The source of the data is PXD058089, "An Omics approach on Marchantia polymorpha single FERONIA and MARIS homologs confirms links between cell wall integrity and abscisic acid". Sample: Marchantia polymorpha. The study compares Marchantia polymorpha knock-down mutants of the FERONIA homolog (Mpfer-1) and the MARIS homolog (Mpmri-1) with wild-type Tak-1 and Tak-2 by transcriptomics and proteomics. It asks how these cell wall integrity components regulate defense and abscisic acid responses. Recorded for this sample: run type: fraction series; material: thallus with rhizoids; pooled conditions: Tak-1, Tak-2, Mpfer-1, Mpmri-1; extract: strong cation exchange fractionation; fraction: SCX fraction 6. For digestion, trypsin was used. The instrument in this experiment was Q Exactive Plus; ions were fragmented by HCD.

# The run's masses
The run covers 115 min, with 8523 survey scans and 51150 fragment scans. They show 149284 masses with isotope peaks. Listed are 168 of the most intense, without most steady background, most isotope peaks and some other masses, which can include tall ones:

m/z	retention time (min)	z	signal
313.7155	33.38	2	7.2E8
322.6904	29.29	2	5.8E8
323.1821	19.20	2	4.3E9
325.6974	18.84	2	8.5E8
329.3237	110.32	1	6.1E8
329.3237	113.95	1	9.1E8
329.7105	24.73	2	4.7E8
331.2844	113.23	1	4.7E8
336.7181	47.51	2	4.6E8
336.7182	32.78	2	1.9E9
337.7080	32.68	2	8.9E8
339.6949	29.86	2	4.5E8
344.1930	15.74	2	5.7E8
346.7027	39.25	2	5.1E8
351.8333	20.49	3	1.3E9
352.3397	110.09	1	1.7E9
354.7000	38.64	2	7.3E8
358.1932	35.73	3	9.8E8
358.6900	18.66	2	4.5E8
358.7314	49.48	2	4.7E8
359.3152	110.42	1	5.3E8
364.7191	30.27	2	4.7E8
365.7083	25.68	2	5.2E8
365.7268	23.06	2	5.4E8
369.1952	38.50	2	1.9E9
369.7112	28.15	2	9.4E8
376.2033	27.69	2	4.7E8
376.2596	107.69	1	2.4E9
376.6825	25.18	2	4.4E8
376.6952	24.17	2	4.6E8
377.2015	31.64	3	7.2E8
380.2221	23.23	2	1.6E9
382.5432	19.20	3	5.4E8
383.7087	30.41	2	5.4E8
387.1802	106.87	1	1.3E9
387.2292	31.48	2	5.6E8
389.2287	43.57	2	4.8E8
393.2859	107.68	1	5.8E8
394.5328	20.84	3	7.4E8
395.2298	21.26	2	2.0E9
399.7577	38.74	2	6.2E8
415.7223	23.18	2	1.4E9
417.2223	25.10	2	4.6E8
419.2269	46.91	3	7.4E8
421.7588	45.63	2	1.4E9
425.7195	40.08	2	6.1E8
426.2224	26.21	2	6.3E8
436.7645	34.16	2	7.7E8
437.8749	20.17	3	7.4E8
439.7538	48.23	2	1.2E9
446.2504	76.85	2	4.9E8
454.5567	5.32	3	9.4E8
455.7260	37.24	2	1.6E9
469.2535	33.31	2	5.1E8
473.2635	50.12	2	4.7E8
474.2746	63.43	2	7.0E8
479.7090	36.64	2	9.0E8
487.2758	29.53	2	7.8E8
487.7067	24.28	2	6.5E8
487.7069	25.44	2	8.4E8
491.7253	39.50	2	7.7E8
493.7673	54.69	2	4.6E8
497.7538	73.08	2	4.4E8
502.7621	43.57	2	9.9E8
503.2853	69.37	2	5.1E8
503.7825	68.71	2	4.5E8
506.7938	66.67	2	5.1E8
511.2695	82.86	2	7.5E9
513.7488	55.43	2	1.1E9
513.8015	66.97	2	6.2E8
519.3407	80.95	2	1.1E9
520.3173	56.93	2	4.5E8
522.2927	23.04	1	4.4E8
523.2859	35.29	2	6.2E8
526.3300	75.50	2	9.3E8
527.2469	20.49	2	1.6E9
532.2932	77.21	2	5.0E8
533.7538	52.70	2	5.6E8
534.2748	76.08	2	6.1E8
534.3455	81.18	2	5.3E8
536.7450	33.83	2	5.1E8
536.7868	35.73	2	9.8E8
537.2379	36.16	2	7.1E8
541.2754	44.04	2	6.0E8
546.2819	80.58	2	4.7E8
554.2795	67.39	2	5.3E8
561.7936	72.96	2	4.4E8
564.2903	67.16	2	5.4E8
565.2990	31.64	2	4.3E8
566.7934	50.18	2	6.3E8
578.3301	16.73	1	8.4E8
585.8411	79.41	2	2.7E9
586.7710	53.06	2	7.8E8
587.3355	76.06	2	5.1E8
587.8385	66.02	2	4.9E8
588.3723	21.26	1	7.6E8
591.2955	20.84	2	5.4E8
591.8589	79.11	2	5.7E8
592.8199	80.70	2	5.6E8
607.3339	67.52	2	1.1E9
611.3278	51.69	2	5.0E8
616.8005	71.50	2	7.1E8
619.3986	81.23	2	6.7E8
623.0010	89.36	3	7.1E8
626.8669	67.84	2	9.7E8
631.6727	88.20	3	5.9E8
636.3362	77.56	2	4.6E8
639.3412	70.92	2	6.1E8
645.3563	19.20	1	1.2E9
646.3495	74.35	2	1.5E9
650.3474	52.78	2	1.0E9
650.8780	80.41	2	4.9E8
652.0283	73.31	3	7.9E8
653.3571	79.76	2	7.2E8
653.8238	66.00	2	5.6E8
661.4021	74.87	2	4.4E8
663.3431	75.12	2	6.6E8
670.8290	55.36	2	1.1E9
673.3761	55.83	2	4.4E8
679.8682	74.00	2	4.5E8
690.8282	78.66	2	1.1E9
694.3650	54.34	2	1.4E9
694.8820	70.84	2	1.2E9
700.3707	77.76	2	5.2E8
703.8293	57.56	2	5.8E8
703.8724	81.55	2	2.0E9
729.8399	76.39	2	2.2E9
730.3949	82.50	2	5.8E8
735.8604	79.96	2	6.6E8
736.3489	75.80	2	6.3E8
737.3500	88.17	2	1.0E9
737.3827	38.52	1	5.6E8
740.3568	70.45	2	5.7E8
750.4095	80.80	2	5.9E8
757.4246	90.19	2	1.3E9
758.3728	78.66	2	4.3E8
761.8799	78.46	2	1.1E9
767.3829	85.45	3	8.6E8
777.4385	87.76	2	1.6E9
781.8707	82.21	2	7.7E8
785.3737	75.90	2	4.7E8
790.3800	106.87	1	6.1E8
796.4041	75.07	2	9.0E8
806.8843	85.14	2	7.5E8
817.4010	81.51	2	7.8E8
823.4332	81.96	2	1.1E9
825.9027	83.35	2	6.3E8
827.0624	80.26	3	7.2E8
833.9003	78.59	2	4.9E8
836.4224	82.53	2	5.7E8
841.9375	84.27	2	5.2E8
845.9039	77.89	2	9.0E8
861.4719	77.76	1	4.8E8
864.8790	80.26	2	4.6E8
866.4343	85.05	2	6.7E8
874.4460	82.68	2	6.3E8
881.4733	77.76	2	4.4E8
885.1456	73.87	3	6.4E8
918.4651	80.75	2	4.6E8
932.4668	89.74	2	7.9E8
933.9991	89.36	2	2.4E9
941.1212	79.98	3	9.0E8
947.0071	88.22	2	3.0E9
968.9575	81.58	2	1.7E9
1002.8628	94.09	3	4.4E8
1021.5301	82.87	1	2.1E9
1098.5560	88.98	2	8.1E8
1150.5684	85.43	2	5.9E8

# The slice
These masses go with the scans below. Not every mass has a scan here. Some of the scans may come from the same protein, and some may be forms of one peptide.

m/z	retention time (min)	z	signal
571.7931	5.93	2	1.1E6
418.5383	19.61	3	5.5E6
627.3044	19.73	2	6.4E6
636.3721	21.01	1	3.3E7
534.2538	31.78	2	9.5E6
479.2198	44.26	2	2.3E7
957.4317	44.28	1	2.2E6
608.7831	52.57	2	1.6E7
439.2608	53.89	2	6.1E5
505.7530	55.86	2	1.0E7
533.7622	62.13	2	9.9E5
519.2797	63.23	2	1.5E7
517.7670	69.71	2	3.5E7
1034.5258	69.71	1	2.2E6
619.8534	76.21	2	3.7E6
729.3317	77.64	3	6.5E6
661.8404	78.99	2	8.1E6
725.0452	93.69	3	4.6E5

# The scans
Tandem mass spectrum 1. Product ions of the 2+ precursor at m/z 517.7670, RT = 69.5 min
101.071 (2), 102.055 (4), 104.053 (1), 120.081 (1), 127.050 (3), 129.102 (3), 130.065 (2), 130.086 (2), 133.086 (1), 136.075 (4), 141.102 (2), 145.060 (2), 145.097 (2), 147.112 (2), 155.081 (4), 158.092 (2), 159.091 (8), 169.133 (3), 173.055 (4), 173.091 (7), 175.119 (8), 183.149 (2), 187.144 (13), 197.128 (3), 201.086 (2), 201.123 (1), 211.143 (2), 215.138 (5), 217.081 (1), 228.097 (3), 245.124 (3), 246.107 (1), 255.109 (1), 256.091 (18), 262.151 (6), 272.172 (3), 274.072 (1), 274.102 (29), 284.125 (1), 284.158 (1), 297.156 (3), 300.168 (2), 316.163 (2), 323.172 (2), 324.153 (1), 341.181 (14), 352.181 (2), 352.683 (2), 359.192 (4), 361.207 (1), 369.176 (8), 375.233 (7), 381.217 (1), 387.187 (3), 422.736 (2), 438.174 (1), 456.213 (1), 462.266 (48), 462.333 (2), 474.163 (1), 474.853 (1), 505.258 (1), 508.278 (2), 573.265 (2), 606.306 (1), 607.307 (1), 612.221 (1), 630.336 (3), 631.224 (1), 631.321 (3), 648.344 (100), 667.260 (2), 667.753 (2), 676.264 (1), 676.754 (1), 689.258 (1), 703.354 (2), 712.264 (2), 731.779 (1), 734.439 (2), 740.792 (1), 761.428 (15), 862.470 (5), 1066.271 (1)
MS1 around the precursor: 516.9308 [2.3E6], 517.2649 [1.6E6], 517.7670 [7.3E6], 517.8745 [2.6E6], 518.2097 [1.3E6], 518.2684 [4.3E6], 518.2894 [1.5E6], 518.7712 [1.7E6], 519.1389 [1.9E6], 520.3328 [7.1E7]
Potential peptides:
1) GDTLWSISR	99%
From: LysM domain-containing protein (AXG93_4443s1020, A0A176VVJ9)
Ion assignments: {"y5": 648.344, "y4": 462.266, "b3": 274.102, "b3-H2O": 256.091, "y6": 761.428, "TL-CO internal": 187.144, "y1": 175.119, "immonium W": 159.091, "b4-H2O": 369.176, "y3": 375.233, "y2": 262.151, "TL internal": 215.138, "y7": 862.470, "b2": 173.055, "a4": 359.192, "b4": 387.187, "LW-CO internal": 272.172, "y5-H2O": 630.336, "TL-H2O internal": 197.128, "y2-NH3": 245.124, "y5-NH3": 631.321, "y5-NH3++": 316.163, "y7-H2O++": 422.736, "b5": 573.265, "a2": 145.060, "y1-NH3": 158.092, "LW internal": 300.168, "y6++": 381.217, "SI internal": 201.123, "a3": 246.107, "DT internal": 217.081}

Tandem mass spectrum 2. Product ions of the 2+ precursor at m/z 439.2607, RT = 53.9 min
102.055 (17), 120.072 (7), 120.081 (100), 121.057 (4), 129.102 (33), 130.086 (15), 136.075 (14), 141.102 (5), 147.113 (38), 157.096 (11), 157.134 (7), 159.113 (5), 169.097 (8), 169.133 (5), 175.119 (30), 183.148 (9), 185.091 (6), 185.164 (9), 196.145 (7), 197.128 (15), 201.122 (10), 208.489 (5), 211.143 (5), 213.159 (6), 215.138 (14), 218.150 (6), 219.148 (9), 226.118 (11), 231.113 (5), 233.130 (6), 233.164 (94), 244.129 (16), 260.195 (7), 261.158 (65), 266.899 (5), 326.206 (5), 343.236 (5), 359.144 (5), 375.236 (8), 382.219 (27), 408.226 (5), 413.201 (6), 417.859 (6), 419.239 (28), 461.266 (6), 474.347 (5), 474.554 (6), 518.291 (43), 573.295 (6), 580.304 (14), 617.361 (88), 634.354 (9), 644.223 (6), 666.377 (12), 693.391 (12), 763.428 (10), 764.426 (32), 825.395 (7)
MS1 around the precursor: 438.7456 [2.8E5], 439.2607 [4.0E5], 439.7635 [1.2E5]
Potential peptides:
1) LFVGSLNK	99%
From: Uncharacterized protein (Mp_7g15600, A0AAF6C012)
Ion assignments: {"immonium F": 120.081, "a2": 233.164, "b6": 617.361, "b2": 261.158, "y5": 518.291, "y1": 147.113, "y1-H2O": 129.102, "y7": 764.426, "y2-NH3": 244.129, "y1-NH3": 130.086, "VG internal": 157.096, "SL internal": 201.122, "y4": 461.266}

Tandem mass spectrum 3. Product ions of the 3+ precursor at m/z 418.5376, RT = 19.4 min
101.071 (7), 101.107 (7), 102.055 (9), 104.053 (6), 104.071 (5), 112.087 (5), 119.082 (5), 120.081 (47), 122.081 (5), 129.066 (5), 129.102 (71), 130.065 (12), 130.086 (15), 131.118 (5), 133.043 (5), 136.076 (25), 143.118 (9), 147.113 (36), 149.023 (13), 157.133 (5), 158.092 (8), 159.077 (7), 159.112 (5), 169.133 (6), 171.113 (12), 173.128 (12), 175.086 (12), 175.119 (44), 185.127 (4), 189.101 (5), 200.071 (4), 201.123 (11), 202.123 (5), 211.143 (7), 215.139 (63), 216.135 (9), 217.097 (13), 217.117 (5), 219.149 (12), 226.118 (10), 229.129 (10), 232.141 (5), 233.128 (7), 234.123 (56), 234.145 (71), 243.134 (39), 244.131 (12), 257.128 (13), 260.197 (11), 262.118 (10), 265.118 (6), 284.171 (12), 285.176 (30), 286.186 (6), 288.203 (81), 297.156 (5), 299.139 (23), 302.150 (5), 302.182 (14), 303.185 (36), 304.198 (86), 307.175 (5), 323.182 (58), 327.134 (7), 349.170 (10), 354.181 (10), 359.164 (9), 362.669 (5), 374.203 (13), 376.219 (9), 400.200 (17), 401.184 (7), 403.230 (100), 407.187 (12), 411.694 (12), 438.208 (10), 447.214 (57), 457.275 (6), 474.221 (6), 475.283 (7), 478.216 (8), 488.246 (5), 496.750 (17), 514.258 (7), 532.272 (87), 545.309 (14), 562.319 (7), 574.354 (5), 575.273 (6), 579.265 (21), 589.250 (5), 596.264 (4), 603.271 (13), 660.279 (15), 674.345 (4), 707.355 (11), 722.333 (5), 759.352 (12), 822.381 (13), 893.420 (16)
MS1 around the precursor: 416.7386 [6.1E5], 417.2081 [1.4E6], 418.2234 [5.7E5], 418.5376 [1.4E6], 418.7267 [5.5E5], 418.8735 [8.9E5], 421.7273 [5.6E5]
Potential peptides:
1) NFVADKTEDSK	99%
From: LysM domain-containing protein (AXG93_4443s1020, A0A176VVJ9)
Ion assignments: {"y1-H2O": 129.102, "y2": 234.145, "y8++": 447.214, "a2": 234.123, "immonium F": 120.081, "y1": 147.113, "y5": 579.265, "y9++": 496.750, "y8": 893.420, "y1-NH3": 130.086, "y7": 822.381, "y3++": 175.086, "y7++": 411.694, "y6": 707.355, "y3": 349.170, "y6++": 354.181, "y8-H2O++": 438.208, "b2": 262.118, "immonium E": 102.055, "y2-H2O": 216.135, "y4": 478.216, "immonium K": 101.107, "DKTE internal": 474.221, "y2-NH3": 217.117}

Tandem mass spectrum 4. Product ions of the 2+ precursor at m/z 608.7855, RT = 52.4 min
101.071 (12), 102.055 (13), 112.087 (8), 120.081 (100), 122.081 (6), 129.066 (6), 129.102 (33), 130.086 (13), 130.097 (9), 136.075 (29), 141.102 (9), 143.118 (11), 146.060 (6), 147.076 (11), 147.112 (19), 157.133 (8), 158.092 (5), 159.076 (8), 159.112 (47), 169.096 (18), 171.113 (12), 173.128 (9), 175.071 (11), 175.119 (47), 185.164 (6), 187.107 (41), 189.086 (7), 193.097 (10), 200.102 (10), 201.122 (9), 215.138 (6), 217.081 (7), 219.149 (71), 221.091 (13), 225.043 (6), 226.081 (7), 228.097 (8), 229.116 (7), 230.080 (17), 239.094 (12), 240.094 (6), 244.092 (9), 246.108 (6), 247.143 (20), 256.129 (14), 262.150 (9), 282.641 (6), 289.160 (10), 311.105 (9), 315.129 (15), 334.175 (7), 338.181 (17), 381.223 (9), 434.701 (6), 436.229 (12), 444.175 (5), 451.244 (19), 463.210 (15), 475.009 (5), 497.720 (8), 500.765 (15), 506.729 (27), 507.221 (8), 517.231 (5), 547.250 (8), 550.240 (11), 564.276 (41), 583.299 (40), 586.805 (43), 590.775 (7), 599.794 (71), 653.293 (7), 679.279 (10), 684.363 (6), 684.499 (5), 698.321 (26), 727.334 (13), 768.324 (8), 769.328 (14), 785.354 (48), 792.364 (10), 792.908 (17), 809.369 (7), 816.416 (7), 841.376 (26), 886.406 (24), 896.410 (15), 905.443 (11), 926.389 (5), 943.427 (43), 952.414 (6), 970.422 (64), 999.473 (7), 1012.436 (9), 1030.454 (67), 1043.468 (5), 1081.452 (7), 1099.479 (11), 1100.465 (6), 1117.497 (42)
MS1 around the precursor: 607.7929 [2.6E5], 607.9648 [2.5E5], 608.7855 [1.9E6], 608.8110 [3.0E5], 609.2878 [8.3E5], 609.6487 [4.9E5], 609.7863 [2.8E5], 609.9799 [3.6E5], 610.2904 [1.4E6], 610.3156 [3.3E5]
Potential peptides:
1) VSSGTSDFFNR	99%
From: LysM domain-containing protein (AXG93_4443s1020, A0A176VVJ9)
Ion assignments: {"immonium F": 120.081, "y9": 1030.454, "y6": 785.354, "a2": 159.112, "y1": 175.119, "y8": 943.427, "y10": 1117.497, "b2": 187.107, "y4": 583.299, "y9-H2O++": 506.729, "y5": 698.321, "y7": 886.406, "b2-H2O": 169.096, "y8-H2O++": 463.210, "b3-H2O": 256.129, "y3": 436.229, "SS internal": 175.071, "y10-H2O": 1099.479, "y10-H2O++": 550.240, "SS-CO internal": 147.076, "y2": 289.160, "y9-H2O": 1012.436, "immonium R-NH3": 112.087, "SGT-H2O internal": 228.097, "y9-NH3++": 507.221, "GT internal": 159.076, "y6-NH3": 768.324, "TS internal": 189.086, "y10-NH3": 1100.465, "y7-H2O++": 434.701, "SGT internal": 246.108, "y8-NH3": 926.389, "y1-NH3": 158.092}

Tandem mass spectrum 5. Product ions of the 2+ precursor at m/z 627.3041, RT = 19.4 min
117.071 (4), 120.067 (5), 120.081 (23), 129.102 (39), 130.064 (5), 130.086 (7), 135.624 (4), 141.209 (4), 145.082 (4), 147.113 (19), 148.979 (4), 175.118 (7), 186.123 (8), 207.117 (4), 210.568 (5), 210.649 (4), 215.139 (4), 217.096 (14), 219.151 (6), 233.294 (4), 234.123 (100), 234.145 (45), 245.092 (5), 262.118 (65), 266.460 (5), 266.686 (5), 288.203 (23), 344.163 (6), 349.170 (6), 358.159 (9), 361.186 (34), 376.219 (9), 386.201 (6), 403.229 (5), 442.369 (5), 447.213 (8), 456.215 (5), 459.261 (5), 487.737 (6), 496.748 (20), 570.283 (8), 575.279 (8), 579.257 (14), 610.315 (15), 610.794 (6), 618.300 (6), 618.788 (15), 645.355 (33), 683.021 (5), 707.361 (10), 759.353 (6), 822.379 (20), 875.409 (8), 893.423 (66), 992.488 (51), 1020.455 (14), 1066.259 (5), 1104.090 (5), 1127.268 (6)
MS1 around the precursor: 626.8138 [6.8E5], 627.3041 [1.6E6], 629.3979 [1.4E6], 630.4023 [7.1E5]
Same neutral mass as scan 3, in a different charge state and at about the same time. The peaks in common include scan 3's y2, y3, y5, y6, y7, y8, y8++ and y9++.
Potential peptides:
1) NFVADKTEDSK	99%
From: LysM domain-containing protein (AXG93_4443s1020, A0A176VVJ9)
Ion assignments: {"a2": 234.123, "y8": 893.423, "b2": 262.118, "y9": 992.488, "y2": 234.145, "y1-H2O": 129.102, "b3": 361.186, "immonium F": 120.081, "y7": 822.379, "y9++": 496.748, "y1": 147.113, "prec-NH3++": 618.788, "y5": 579.257, "b9": 1020.455, "y6": 707.361, "y8-H2O": 875.409, "y8++": 447.213, "y10++": 570.283, "y1-NH3": 130.086, "y3": 349.170, "prec-H2O++": 618.300, "b7-NH3": 759.353, "b3-NH3": 344.163, "y9-H2O++": 487.737, "b2-NH3": 245.092}

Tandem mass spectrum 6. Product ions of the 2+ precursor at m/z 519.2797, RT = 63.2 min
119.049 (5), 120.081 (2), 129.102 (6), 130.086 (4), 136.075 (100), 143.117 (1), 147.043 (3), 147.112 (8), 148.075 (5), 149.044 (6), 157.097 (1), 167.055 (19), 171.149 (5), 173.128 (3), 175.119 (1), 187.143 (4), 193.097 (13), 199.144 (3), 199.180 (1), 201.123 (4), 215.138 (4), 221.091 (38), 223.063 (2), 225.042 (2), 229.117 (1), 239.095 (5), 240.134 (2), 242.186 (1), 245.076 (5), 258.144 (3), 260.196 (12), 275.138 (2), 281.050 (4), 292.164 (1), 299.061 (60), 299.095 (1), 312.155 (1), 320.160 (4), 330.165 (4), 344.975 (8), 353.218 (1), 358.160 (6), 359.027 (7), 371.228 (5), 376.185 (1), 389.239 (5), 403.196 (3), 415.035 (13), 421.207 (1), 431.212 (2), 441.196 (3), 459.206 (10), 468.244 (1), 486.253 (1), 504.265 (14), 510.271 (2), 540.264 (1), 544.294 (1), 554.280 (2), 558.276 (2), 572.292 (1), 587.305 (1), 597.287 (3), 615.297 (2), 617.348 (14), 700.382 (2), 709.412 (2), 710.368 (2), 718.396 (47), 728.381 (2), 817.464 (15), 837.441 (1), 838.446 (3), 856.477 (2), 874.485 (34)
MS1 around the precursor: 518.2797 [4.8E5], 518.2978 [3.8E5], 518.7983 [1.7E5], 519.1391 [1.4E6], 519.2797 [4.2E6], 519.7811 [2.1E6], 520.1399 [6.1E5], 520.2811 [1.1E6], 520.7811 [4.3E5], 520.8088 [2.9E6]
Potential peptides:
1) YGVTIDEIK	99%
From: LysM domain-containing protein (AXG93_4443s1020, A0A176VVJ9)
Ion assignments: {"immonium Y": 136.075, "y6": 718.396, "b2": 221.091, "y8": 874.485, "y7": 817.464, "y5": 617.348, "y4": 504.265, "a2": 193.097, "y2": 260.196, "TIDE internal": 459.206, "y1": 147.112, "y1-H2O": 129.102, "IDE internal": 358.160, "DE internal": 245.076, "y3": 389.239, "y3-H2O": 371.228, "y1-NH3": 130.086, "VT internal": 201.123, "TID internal": 330.165, "TI internal": 215.138, "TI-CO internal": 187.143, "b3": 320.160, "b4-H2O": 403.196, "GVT internal": 258.144, "VT-CO internal": 173.128, "GVT-H2O internal": 240.134, "y6-H2O": 700.382, "prec-H2O++": 510.271, "y8-H2O": 856.477, "a3": 292.164, "ID internal": 229.117, "TID-H2O internal": 312.155, "y2-H2O": 242.186, "b4": 421.207, "y4-H2O": 486.253, "GV internal": 157.097}

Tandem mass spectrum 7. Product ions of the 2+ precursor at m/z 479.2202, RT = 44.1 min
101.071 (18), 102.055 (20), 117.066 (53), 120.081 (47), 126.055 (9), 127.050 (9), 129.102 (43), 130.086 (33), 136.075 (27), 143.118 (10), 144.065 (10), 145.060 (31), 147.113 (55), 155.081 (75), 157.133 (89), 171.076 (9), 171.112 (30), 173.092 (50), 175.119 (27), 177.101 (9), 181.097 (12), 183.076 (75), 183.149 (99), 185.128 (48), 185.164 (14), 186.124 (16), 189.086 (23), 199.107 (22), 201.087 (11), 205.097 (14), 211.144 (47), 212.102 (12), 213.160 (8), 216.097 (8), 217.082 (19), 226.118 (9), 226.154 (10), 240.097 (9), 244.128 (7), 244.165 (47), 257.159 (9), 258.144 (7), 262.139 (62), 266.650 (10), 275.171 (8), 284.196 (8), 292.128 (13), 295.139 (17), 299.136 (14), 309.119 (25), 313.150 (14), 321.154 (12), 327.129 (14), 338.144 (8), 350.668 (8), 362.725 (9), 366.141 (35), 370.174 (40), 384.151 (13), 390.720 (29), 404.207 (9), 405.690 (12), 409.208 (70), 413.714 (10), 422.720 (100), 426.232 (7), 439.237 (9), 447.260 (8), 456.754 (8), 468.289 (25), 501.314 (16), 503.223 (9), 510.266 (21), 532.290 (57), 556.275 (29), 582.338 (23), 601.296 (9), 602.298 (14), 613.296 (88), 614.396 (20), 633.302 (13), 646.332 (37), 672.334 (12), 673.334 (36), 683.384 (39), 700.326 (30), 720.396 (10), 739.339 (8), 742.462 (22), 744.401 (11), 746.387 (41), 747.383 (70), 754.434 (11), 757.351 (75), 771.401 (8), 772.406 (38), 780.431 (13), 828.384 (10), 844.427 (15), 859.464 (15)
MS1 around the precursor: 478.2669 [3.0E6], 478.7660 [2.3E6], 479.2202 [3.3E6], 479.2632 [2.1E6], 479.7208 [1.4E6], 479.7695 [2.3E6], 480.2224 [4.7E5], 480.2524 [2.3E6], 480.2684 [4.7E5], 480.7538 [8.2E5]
Potential peptides:
1) EAGSGFFDK	99%
From: LysM domain-containing protein (AXG93_4443s1020, A0A176VVJ9)
Ion assignments: {"y5": 613.296, "b2-H2O": 183.076, "y7": 757.351, "y3": 409.208, "y2": 262.139, "y1": 147.113, "a2": 173.092, "immonium F": 120.081, "y1-H2O": 129.102, "y7-H2O++": 370.174, "y1-NH3": 130.086, "y6": 700.326, "y4": 556.275, "a1": 102.055, "b4-H2O": 327.129, "SGF internal": 292.128, "b5-H2O": 384.151, "y8-H2O++": 405.690, "b2": 201.087, "y8": 828.384, "b3-H2O": 240.097, "y7-H2O": 739.339, "AGS internal": 216.097, "y6++": 350.668, "y2-H2O": 244.128}
Probably mixed in: ALVAYYQK [z=2] - b2 185.128, y2 275.171, b3 284.196, y4 601.296, y5 672.334, y6 771.401

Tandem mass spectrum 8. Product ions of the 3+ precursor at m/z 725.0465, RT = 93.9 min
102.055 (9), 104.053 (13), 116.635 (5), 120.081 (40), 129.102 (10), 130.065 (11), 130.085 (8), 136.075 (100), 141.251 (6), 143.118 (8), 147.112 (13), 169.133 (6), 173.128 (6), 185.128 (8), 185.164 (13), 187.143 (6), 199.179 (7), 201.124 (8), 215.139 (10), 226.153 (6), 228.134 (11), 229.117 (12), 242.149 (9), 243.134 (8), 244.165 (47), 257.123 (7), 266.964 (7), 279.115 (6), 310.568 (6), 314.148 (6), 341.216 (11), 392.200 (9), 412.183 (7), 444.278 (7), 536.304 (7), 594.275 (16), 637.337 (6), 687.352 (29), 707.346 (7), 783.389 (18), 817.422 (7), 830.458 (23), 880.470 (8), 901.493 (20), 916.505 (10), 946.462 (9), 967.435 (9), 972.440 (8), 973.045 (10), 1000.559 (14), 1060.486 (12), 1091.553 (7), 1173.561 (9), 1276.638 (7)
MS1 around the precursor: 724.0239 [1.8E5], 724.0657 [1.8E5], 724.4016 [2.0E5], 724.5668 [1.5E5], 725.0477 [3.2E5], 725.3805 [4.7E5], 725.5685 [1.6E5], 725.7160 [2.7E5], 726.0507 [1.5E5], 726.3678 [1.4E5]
Potential peptides:
1) AANGIWNADFIVAGDTISIPK	90%
From: LysM domain-containing protein (AXG93_4443s1020, A0A176VVJ9)
Ion assignments: {"y2": 244.165, "immonium F": 120.081, "y8": 830.458, "y9": 901.493, "y10": 1000.559, "y1": 147.112, "b10": 1060.486, "VAG internal": 228.134, "IVAG internal": 341.216, "y1-H2O": 129.102, "b11": 1173.561, "y1-NH3": 130.085, "y4": 444.278, "b3": 257.123, "b4": 314.148, "y2-H2O": 226.153}

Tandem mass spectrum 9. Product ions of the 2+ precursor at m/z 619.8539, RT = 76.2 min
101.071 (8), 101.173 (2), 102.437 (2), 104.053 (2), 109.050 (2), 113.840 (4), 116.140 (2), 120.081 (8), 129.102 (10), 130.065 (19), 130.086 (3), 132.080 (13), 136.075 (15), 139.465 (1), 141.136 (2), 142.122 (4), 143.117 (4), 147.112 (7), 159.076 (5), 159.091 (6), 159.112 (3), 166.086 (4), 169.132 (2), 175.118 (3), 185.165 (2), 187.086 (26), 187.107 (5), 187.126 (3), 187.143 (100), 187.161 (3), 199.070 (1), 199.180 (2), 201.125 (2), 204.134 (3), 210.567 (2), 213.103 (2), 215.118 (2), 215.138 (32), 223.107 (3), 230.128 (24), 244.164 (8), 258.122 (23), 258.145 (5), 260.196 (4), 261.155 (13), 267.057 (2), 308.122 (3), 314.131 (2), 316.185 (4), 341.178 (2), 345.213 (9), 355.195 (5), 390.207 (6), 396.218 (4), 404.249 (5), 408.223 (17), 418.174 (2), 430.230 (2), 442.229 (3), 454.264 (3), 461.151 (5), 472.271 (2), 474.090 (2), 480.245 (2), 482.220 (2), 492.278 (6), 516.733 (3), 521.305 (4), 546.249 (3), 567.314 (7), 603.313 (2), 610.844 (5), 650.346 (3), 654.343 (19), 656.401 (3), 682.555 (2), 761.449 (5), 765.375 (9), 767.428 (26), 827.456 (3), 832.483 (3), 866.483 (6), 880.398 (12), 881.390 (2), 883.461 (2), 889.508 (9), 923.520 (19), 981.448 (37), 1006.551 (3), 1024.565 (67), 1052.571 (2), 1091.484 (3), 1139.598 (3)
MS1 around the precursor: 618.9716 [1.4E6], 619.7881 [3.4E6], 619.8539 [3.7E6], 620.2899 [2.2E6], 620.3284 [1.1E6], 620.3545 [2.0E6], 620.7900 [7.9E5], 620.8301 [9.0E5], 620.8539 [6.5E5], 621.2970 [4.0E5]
Potential peptides:
1) TITGVLSYGSLK	99%
From: DUF538 domain-containing protein (Mp_1g07370, A0AAF6AMJ3)
Ion assignments: {"a2": 187.143, "y10": 1024.565, "b2": 215.138, "y7": 767.428, "y9": 923.520, "y6": 654.343, "immonium Y": 136.075, "y1-H2O": 129.102, "y5": 567.314, "y1": 147.112, "b4-H2O": 355.195, "prec-H2O++": 610.844, "TGV internal": 258.145, "y4": 404.249, "TG internal": 159.076, "y2": 260.196, "b3": 316.185, "y1-NH3": 130.086, "y10-H2O": 1006.551, "b5-H2O": 454.264, "SYG internal": 308.122, "b5": 472.271}
Probably mixed in: AWTDDEIFGGK [z=2] - y2 204.134, b2 258.122, y3 261.155, y4 408.223, y5 521.305, y6 650.346, y7 765.375, y8 880.398, y9 981.448

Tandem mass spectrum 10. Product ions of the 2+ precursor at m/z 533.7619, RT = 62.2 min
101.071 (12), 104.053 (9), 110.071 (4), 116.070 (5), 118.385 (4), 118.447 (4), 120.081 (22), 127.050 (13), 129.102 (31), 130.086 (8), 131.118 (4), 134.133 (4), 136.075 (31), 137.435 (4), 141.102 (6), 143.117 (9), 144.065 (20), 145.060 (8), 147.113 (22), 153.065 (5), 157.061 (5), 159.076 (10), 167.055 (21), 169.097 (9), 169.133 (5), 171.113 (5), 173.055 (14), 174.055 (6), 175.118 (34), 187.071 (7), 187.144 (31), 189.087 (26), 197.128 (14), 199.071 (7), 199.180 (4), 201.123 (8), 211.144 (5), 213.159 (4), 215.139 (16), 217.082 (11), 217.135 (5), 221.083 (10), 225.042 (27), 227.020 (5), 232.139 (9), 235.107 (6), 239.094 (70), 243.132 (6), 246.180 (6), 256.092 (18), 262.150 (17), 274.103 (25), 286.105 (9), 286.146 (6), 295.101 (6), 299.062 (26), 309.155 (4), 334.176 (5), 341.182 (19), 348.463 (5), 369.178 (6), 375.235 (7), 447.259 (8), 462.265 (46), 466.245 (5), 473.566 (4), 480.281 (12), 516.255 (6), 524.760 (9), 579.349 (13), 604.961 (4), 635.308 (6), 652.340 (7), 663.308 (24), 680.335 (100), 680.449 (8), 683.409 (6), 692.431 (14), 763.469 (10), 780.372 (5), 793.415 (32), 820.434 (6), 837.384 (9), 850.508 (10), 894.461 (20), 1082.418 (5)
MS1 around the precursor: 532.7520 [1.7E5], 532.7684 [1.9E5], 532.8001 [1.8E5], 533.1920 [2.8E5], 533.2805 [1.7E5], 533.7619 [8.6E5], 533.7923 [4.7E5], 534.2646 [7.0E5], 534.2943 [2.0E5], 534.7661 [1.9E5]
Against scan 1, the neutral mass is about 31.99 Da heavier. Shared peaks include scan 1's b2, b3, y1, y2, y3 and y4. Moved by the same mass: scan 1's y5 to 680.335, y6 to 793.415, y7 to 894.461.
Potential peptides:
1) GDTLW[Dioxidation]SISR	90%
From: LysM domain-containing protein (AXG93_4443s1020, A0A176VVJ9)
Ion assignments: {"y5": 680.335, "y4": 462.265, "y1": 175.118, "y6": 793.415, "b3": 274.103, "y5-NH3": 663.308, "y7": 894.461, "b3-H2O": 256.092, "y2": 262.150, "b2": 173.055, "prec-H2O++": 524.760, "a2": 145.060, "y3": 375.235, "b4-H2O": 369.178}

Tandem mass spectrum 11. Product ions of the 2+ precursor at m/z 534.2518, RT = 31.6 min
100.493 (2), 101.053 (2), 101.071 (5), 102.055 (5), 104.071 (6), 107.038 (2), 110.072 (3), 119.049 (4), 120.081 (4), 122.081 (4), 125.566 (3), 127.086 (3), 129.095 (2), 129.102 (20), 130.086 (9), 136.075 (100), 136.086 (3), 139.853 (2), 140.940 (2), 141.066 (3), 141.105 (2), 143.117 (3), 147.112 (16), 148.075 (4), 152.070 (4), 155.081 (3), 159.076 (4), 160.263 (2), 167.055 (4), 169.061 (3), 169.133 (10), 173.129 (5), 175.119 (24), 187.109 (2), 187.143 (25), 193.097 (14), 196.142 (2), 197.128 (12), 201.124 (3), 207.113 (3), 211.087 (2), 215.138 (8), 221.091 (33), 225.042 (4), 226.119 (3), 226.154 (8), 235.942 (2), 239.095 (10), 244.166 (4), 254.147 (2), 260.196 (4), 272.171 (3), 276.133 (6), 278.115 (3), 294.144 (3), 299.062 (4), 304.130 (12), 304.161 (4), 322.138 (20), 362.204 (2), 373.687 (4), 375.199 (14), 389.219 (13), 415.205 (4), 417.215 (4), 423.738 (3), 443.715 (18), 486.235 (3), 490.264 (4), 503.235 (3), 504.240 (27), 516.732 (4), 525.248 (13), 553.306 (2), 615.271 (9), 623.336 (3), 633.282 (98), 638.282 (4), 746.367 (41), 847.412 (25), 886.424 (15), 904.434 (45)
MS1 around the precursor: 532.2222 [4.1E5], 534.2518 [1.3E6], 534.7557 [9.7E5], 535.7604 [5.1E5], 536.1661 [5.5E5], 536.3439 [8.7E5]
Potential peptides:
1) YGTIEEAER	99%
From: Uncharacterized protein (Mp_7g15600, A0AAF6C012)
Ion assignments: {"immonium Y": 136.075, "y5": 633.282, "y8": 904.434, "y6": 746.367, "b2": 221.091, "y4": 504.240, "TI-CO internal": 187.143, "y7": 847.412, "y1": 175.119, "b3": 322.138, "y8-H2O++": 443.715, "y8-H2O": 886.424, "a2": 193.097, "y3": 375.199, "prec-H2O++": 525.248, "b3-H2O": 304.130, "TI-H2O internal": 197.128, "y5-H2O": 615.271, "TI internal": 215.138, "immonium E": 102.055, "GT internal": 159.076, "b4-H2O": 417.215, "y7-H2O++": 415.205, "y2": 304.161, "y6++": 373.687, "a3": 294.144, "y4-H2O": 486.235, "GT-H2O internal": 141.066}

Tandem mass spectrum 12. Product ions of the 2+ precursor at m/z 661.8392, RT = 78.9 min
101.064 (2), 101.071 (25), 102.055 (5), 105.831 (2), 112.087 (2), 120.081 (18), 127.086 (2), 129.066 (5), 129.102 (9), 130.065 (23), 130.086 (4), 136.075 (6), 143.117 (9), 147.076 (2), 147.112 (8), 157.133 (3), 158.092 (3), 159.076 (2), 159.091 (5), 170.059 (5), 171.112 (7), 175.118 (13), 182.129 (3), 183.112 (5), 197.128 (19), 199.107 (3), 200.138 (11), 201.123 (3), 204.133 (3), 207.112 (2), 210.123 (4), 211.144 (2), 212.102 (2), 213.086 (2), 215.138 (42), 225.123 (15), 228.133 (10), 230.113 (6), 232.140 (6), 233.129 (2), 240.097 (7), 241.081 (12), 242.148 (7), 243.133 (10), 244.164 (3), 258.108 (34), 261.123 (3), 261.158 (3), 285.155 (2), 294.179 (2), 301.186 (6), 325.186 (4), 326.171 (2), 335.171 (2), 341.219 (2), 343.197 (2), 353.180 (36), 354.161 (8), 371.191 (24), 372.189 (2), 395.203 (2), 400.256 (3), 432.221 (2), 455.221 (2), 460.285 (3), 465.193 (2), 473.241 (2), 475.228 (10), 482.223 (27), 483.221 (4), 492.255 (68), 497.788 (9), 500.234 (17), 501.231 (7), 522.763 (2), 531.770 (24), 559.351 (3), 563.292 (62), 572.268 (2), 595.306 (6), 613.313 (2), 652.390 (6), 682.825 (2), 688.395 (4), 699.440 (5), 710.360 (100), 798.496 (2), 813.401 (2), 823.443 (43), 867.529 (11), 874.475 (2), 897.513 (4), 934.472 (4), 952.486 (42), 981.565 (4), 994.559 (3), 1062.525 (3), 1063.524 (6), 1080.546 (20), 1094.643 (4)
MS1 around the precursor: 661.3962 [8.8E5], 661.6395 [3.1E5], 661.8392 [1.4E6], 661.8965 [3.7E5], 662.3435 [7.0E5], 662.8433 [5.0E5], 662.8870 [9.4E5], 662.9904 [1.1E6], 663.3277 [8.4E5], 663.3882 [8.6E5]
Potential peptides:
1) EIQELFAPYGR	99%
From: Uncharacterized protein (Mp_7g15600, A0AAF6C012)
Ion assignments: {"y6": 710.360, "y4": 492.255, "y5": 563.292, "y7": 823.443, "y8": 952.486, "a2": 215.138, "b3-H2O": 353.180, "QE internal": 258.108, "b4-H2O": 482.223, "immonium Q": 101.071, "b3": 371.191, "y9-H2O++": 531.770, "y9": 1080.546, "immonium F": 120.081, "b4": 500.234, "b2-H2O": 225.123, "y1": 175.118, "y4-NH3": 475.228, "b2": 243.133, "b3-NH3": 354.161, "QE-H2O internal": 240.097, "IQ internal": 242.148, "y9-NH3": 1063.524, "QE-CO internal": 230.113, "immonium Y": 136.075, "b5-H2O": 595.306, "y2": 232.140, "a1": 102.055, "y8-H2O": 934.472, "PY internal": 261.123, "y1-NH3": 158.092, "LF internal": 261.158, "y9-H2O": 1062.525, "y3": 395.203, "b5": 613.313, "PY-CO internal": 233.129, "a3": 343.197, "immonium R-NH3": 112.087}

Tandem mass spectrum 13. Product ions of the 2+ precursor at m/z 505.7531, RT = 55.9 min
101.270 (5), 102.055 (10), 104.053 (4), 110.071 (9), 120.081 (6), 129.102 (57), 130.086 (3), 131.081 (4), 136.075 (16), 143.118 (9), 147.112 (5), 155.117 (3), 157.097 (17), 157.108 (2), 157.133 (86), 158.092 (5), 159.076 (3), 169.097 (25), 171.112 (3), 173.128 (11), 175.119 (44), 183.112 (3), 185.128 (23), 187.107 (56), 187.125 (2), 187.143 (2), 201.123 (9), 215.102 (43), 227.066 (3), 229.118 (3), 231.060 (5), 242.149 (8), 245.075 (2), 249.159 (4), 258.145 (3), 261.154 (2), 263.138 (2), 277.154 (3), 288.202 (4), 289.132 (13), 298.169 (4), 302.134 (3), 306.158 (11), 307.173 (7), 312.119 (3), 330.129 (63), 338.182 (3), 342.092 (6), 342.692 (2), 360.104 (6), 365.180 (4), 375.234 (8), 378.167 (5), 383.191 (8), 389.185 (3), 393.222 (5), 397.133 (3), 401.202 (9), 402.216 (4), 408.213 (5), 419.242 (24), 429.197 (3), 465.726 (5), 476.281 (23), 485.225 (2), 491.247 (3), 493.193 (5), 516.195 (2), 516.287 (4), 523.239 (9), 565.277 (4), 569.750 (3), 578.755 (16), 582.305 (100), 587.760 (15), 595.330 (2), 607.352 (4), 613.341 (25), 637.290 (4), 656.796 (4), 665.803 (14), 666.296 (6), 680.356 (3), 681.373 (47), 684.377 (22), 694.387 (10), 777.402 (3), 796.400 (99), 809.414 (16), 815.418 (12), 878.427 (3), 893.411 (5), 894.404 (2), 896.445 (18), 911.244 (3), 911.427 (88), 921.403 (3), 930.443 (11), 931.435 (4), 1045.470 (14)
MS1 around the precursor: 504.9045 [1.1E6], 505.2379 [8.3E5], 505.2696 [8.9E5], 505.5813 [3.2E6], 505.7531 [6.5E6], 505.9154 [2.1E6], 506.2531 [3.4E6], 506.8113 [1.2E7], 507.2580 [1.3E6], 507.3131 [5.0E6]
Potential peptides:
1) VDDVYIMR	99%
From: Uncharacterized protein (Mp_7g15600, A0AAF6C012)
Ion assignments: {"y4": 582.305, "y6": 796.400, "y7": 911.427, "b3": 330.129, "a2": 187.107, "y5": 681.373, "y1": 175.119, "b2": 215.102, "y3": 419.242, "immonium Y": 136.075, "y2-NH3": 289.132, "y2": 306.158, "a4": 401.202, "DVY internal": 378.167, "DDVY internal": 493.193, "y7-H2O": 893.411, "y1-NH3": 158.092, "DD internal": 231.060, "YI-CO internal": 249.159, "immonium M": 104.053, "y4-NH3": 565.277, "y3-NH3": 402.216, "YI internal": 277.154, "a3": 302.134, "b4": 429.197, "b3-H2O": 312.119, "DVYI internal": 491.247, "VY internal": 263.138, "y1-H2O": 157.108, "y7-NH3": 894.404}
Probably mixed in: LSDSTIFAR [z=2] - b2 201.123, y3 393.222, y5 607.352, y6 694.387, y7 809.414, y8 896.445

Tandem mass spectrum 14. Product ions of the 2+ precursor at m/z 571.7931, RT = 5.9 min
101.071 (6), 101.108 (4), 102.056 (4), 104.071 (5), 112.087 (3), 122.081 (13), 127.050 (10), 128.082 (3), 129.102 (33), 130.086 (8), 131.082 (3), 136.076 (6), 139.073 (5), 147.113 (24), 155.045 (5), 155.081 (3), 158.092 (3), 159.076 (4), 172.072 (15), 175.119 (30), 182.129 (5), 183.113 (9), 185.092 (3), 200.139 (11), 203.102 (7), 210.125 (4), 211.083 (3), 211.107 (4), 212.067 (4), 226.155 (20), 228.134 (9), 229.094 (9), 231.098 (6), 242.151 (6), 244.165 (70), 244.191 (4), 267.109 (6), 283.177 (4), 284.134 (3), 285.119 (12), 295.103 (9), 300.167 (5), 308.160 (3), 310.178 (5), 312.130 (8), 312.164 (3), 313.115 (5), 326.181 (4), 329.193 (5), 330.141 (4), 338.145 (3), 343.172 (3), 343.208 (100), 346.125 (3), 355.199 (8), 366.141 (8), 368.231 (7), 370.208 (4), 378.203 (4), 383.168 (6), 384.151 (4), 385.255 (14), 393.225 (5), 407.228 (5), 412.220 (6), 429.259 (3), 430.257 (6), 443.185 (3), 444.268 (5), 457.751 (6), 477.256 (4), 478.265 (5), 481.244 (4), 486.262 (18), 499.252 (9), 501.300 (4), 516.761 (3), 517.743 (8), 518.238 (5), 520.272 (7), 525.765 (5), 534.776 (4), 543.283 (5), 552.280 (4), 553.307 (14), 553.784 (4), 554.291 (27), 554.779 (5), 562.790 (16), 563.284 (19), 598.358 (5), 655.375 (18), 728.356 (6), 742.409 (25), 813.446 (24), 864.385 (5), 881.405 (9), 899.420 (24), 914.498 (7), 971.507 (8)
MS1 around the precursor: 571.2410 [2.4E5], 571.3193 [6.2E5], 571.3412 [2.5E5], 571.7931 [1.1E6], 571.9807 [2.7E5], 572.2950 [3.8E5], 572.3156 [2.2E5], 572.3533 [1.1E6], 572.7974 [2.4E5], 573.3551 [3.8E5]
Potential peptides:
1) GNGTASGPKEPK	99%
From: LysM domain-containing protein (AXG93_4443s1020, A0A176VVJ9)
Ion assignments: {"y2": 244.165, "y1-H2O": 129.102, "y7": 742.409, "y8": 813.446, "b10": 899.420, "y1": 147.113, "y2-H2O": 226.155, "prec-NH3++": 563.284, "y10++": 486.262, "y6": 655.375, "prec-H2O++": 562.790, "b2": 172.072, "b10-H2O": 881.405, "b3": 229.094, "y3-H2O": 355.199, "y10": 971.507, "y1-NH3": 130.086, "b4-H2O": 312.130, "y9": 914.498, "y9++": 457.751, "GPKE internal": 412.220, "b5-H2O": 383.168, "b4-NH3": 313.115, "y5": 598.358, "y11++": 543.283, "b2-NH3": 155.045, "y8++": 407.228, "SGPK internal": 370.208, "GPK internal": 283.177, "y10-H2O++": 477.256, "y4": 501.300, "b4": 330.141, "immonium E": 102.056, "b5-NH3": 384.151, "immonium K": 101.108, "b3-NH3": 212.067, "b3-H2O": 211.083}

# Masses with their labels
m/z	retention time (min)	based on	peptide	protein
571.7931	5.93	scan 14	GNGTASGPKEPK	LysM domain-containing protein (A0A176VVJ9)
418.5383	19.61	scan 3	NFVADKTEDSK	LysM domain-containing protein (A0A176VVJ9)
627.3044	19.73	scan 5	NFVADKTEDSK	LysM domain-containing protein (A0A176VVJ9)
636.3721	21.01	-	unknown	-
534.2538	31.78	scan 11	YGTIEEAER	Uncharacterized protein (A0AAF6C012)
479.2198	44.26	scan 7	EAGSGFFDK	LysM domain-containing protein (A0A176VVJ9)
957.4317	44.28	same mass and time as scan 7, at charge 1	EAGSGFFDK	LysM domain-containing protein (A0A176VVJ9)
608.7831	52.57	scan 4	VSSGTSDFFNR	LysM domain-containing protein (A0A176VVJ9)
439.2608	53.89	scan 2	LFVGSLNK	Uncharacterized protein (A0AAF6C012)
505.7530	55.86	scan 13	VDDVYIMR	Uncharacterized protein (A0AAF6C012)
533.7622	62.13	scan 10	GDTLW[Dioxidation]SISR	LysM domain-containing protein (A0A176VVJ9)
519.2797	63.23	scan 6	YGVTIDEIK	LysM domain-containing protein (A0A176VVJ9)
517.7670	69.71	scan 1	GDTLWSISR	LysM domain-containing protein (A0A176VVJ9)
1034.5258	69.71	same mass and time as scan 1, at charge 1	GDTLWSISR	LysM domain-containing protein (A0A176VVJ9)
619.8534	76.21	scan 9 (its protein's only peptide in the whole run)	TITGVLSYGSLK	DUF538 domain-containing protein (A0AAF6AMJ3) (rests on one peptide)
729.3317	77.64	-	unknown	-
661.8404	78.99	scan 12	EIQELFAPYGR	Uncharacterized protein (A0AAF6C012)
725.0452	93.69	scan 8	AANGIWNADFIVAGDTISIPK	LysM domain-containing protein (A0A176VVJ9)

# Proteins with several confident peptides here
- Scans 1, 3, 4, 5, 6, 7, 8, 10 and 14: 7 peptides of LysM domain-containing protein (AXG93_4443s1020, A0A176VVJ9). These scans cover residues 6-17, 133-143, 168-178, 252-260, 329-337 and 339-368 of its 368 residues.
- Scans 2, 11, 12 and 13: 4 peptides of Uncharacterized protein (Mp_7g15600, A0AAF6C012). These scans cover residues 156-164, 201-208 and 214-232 of its 672 residues.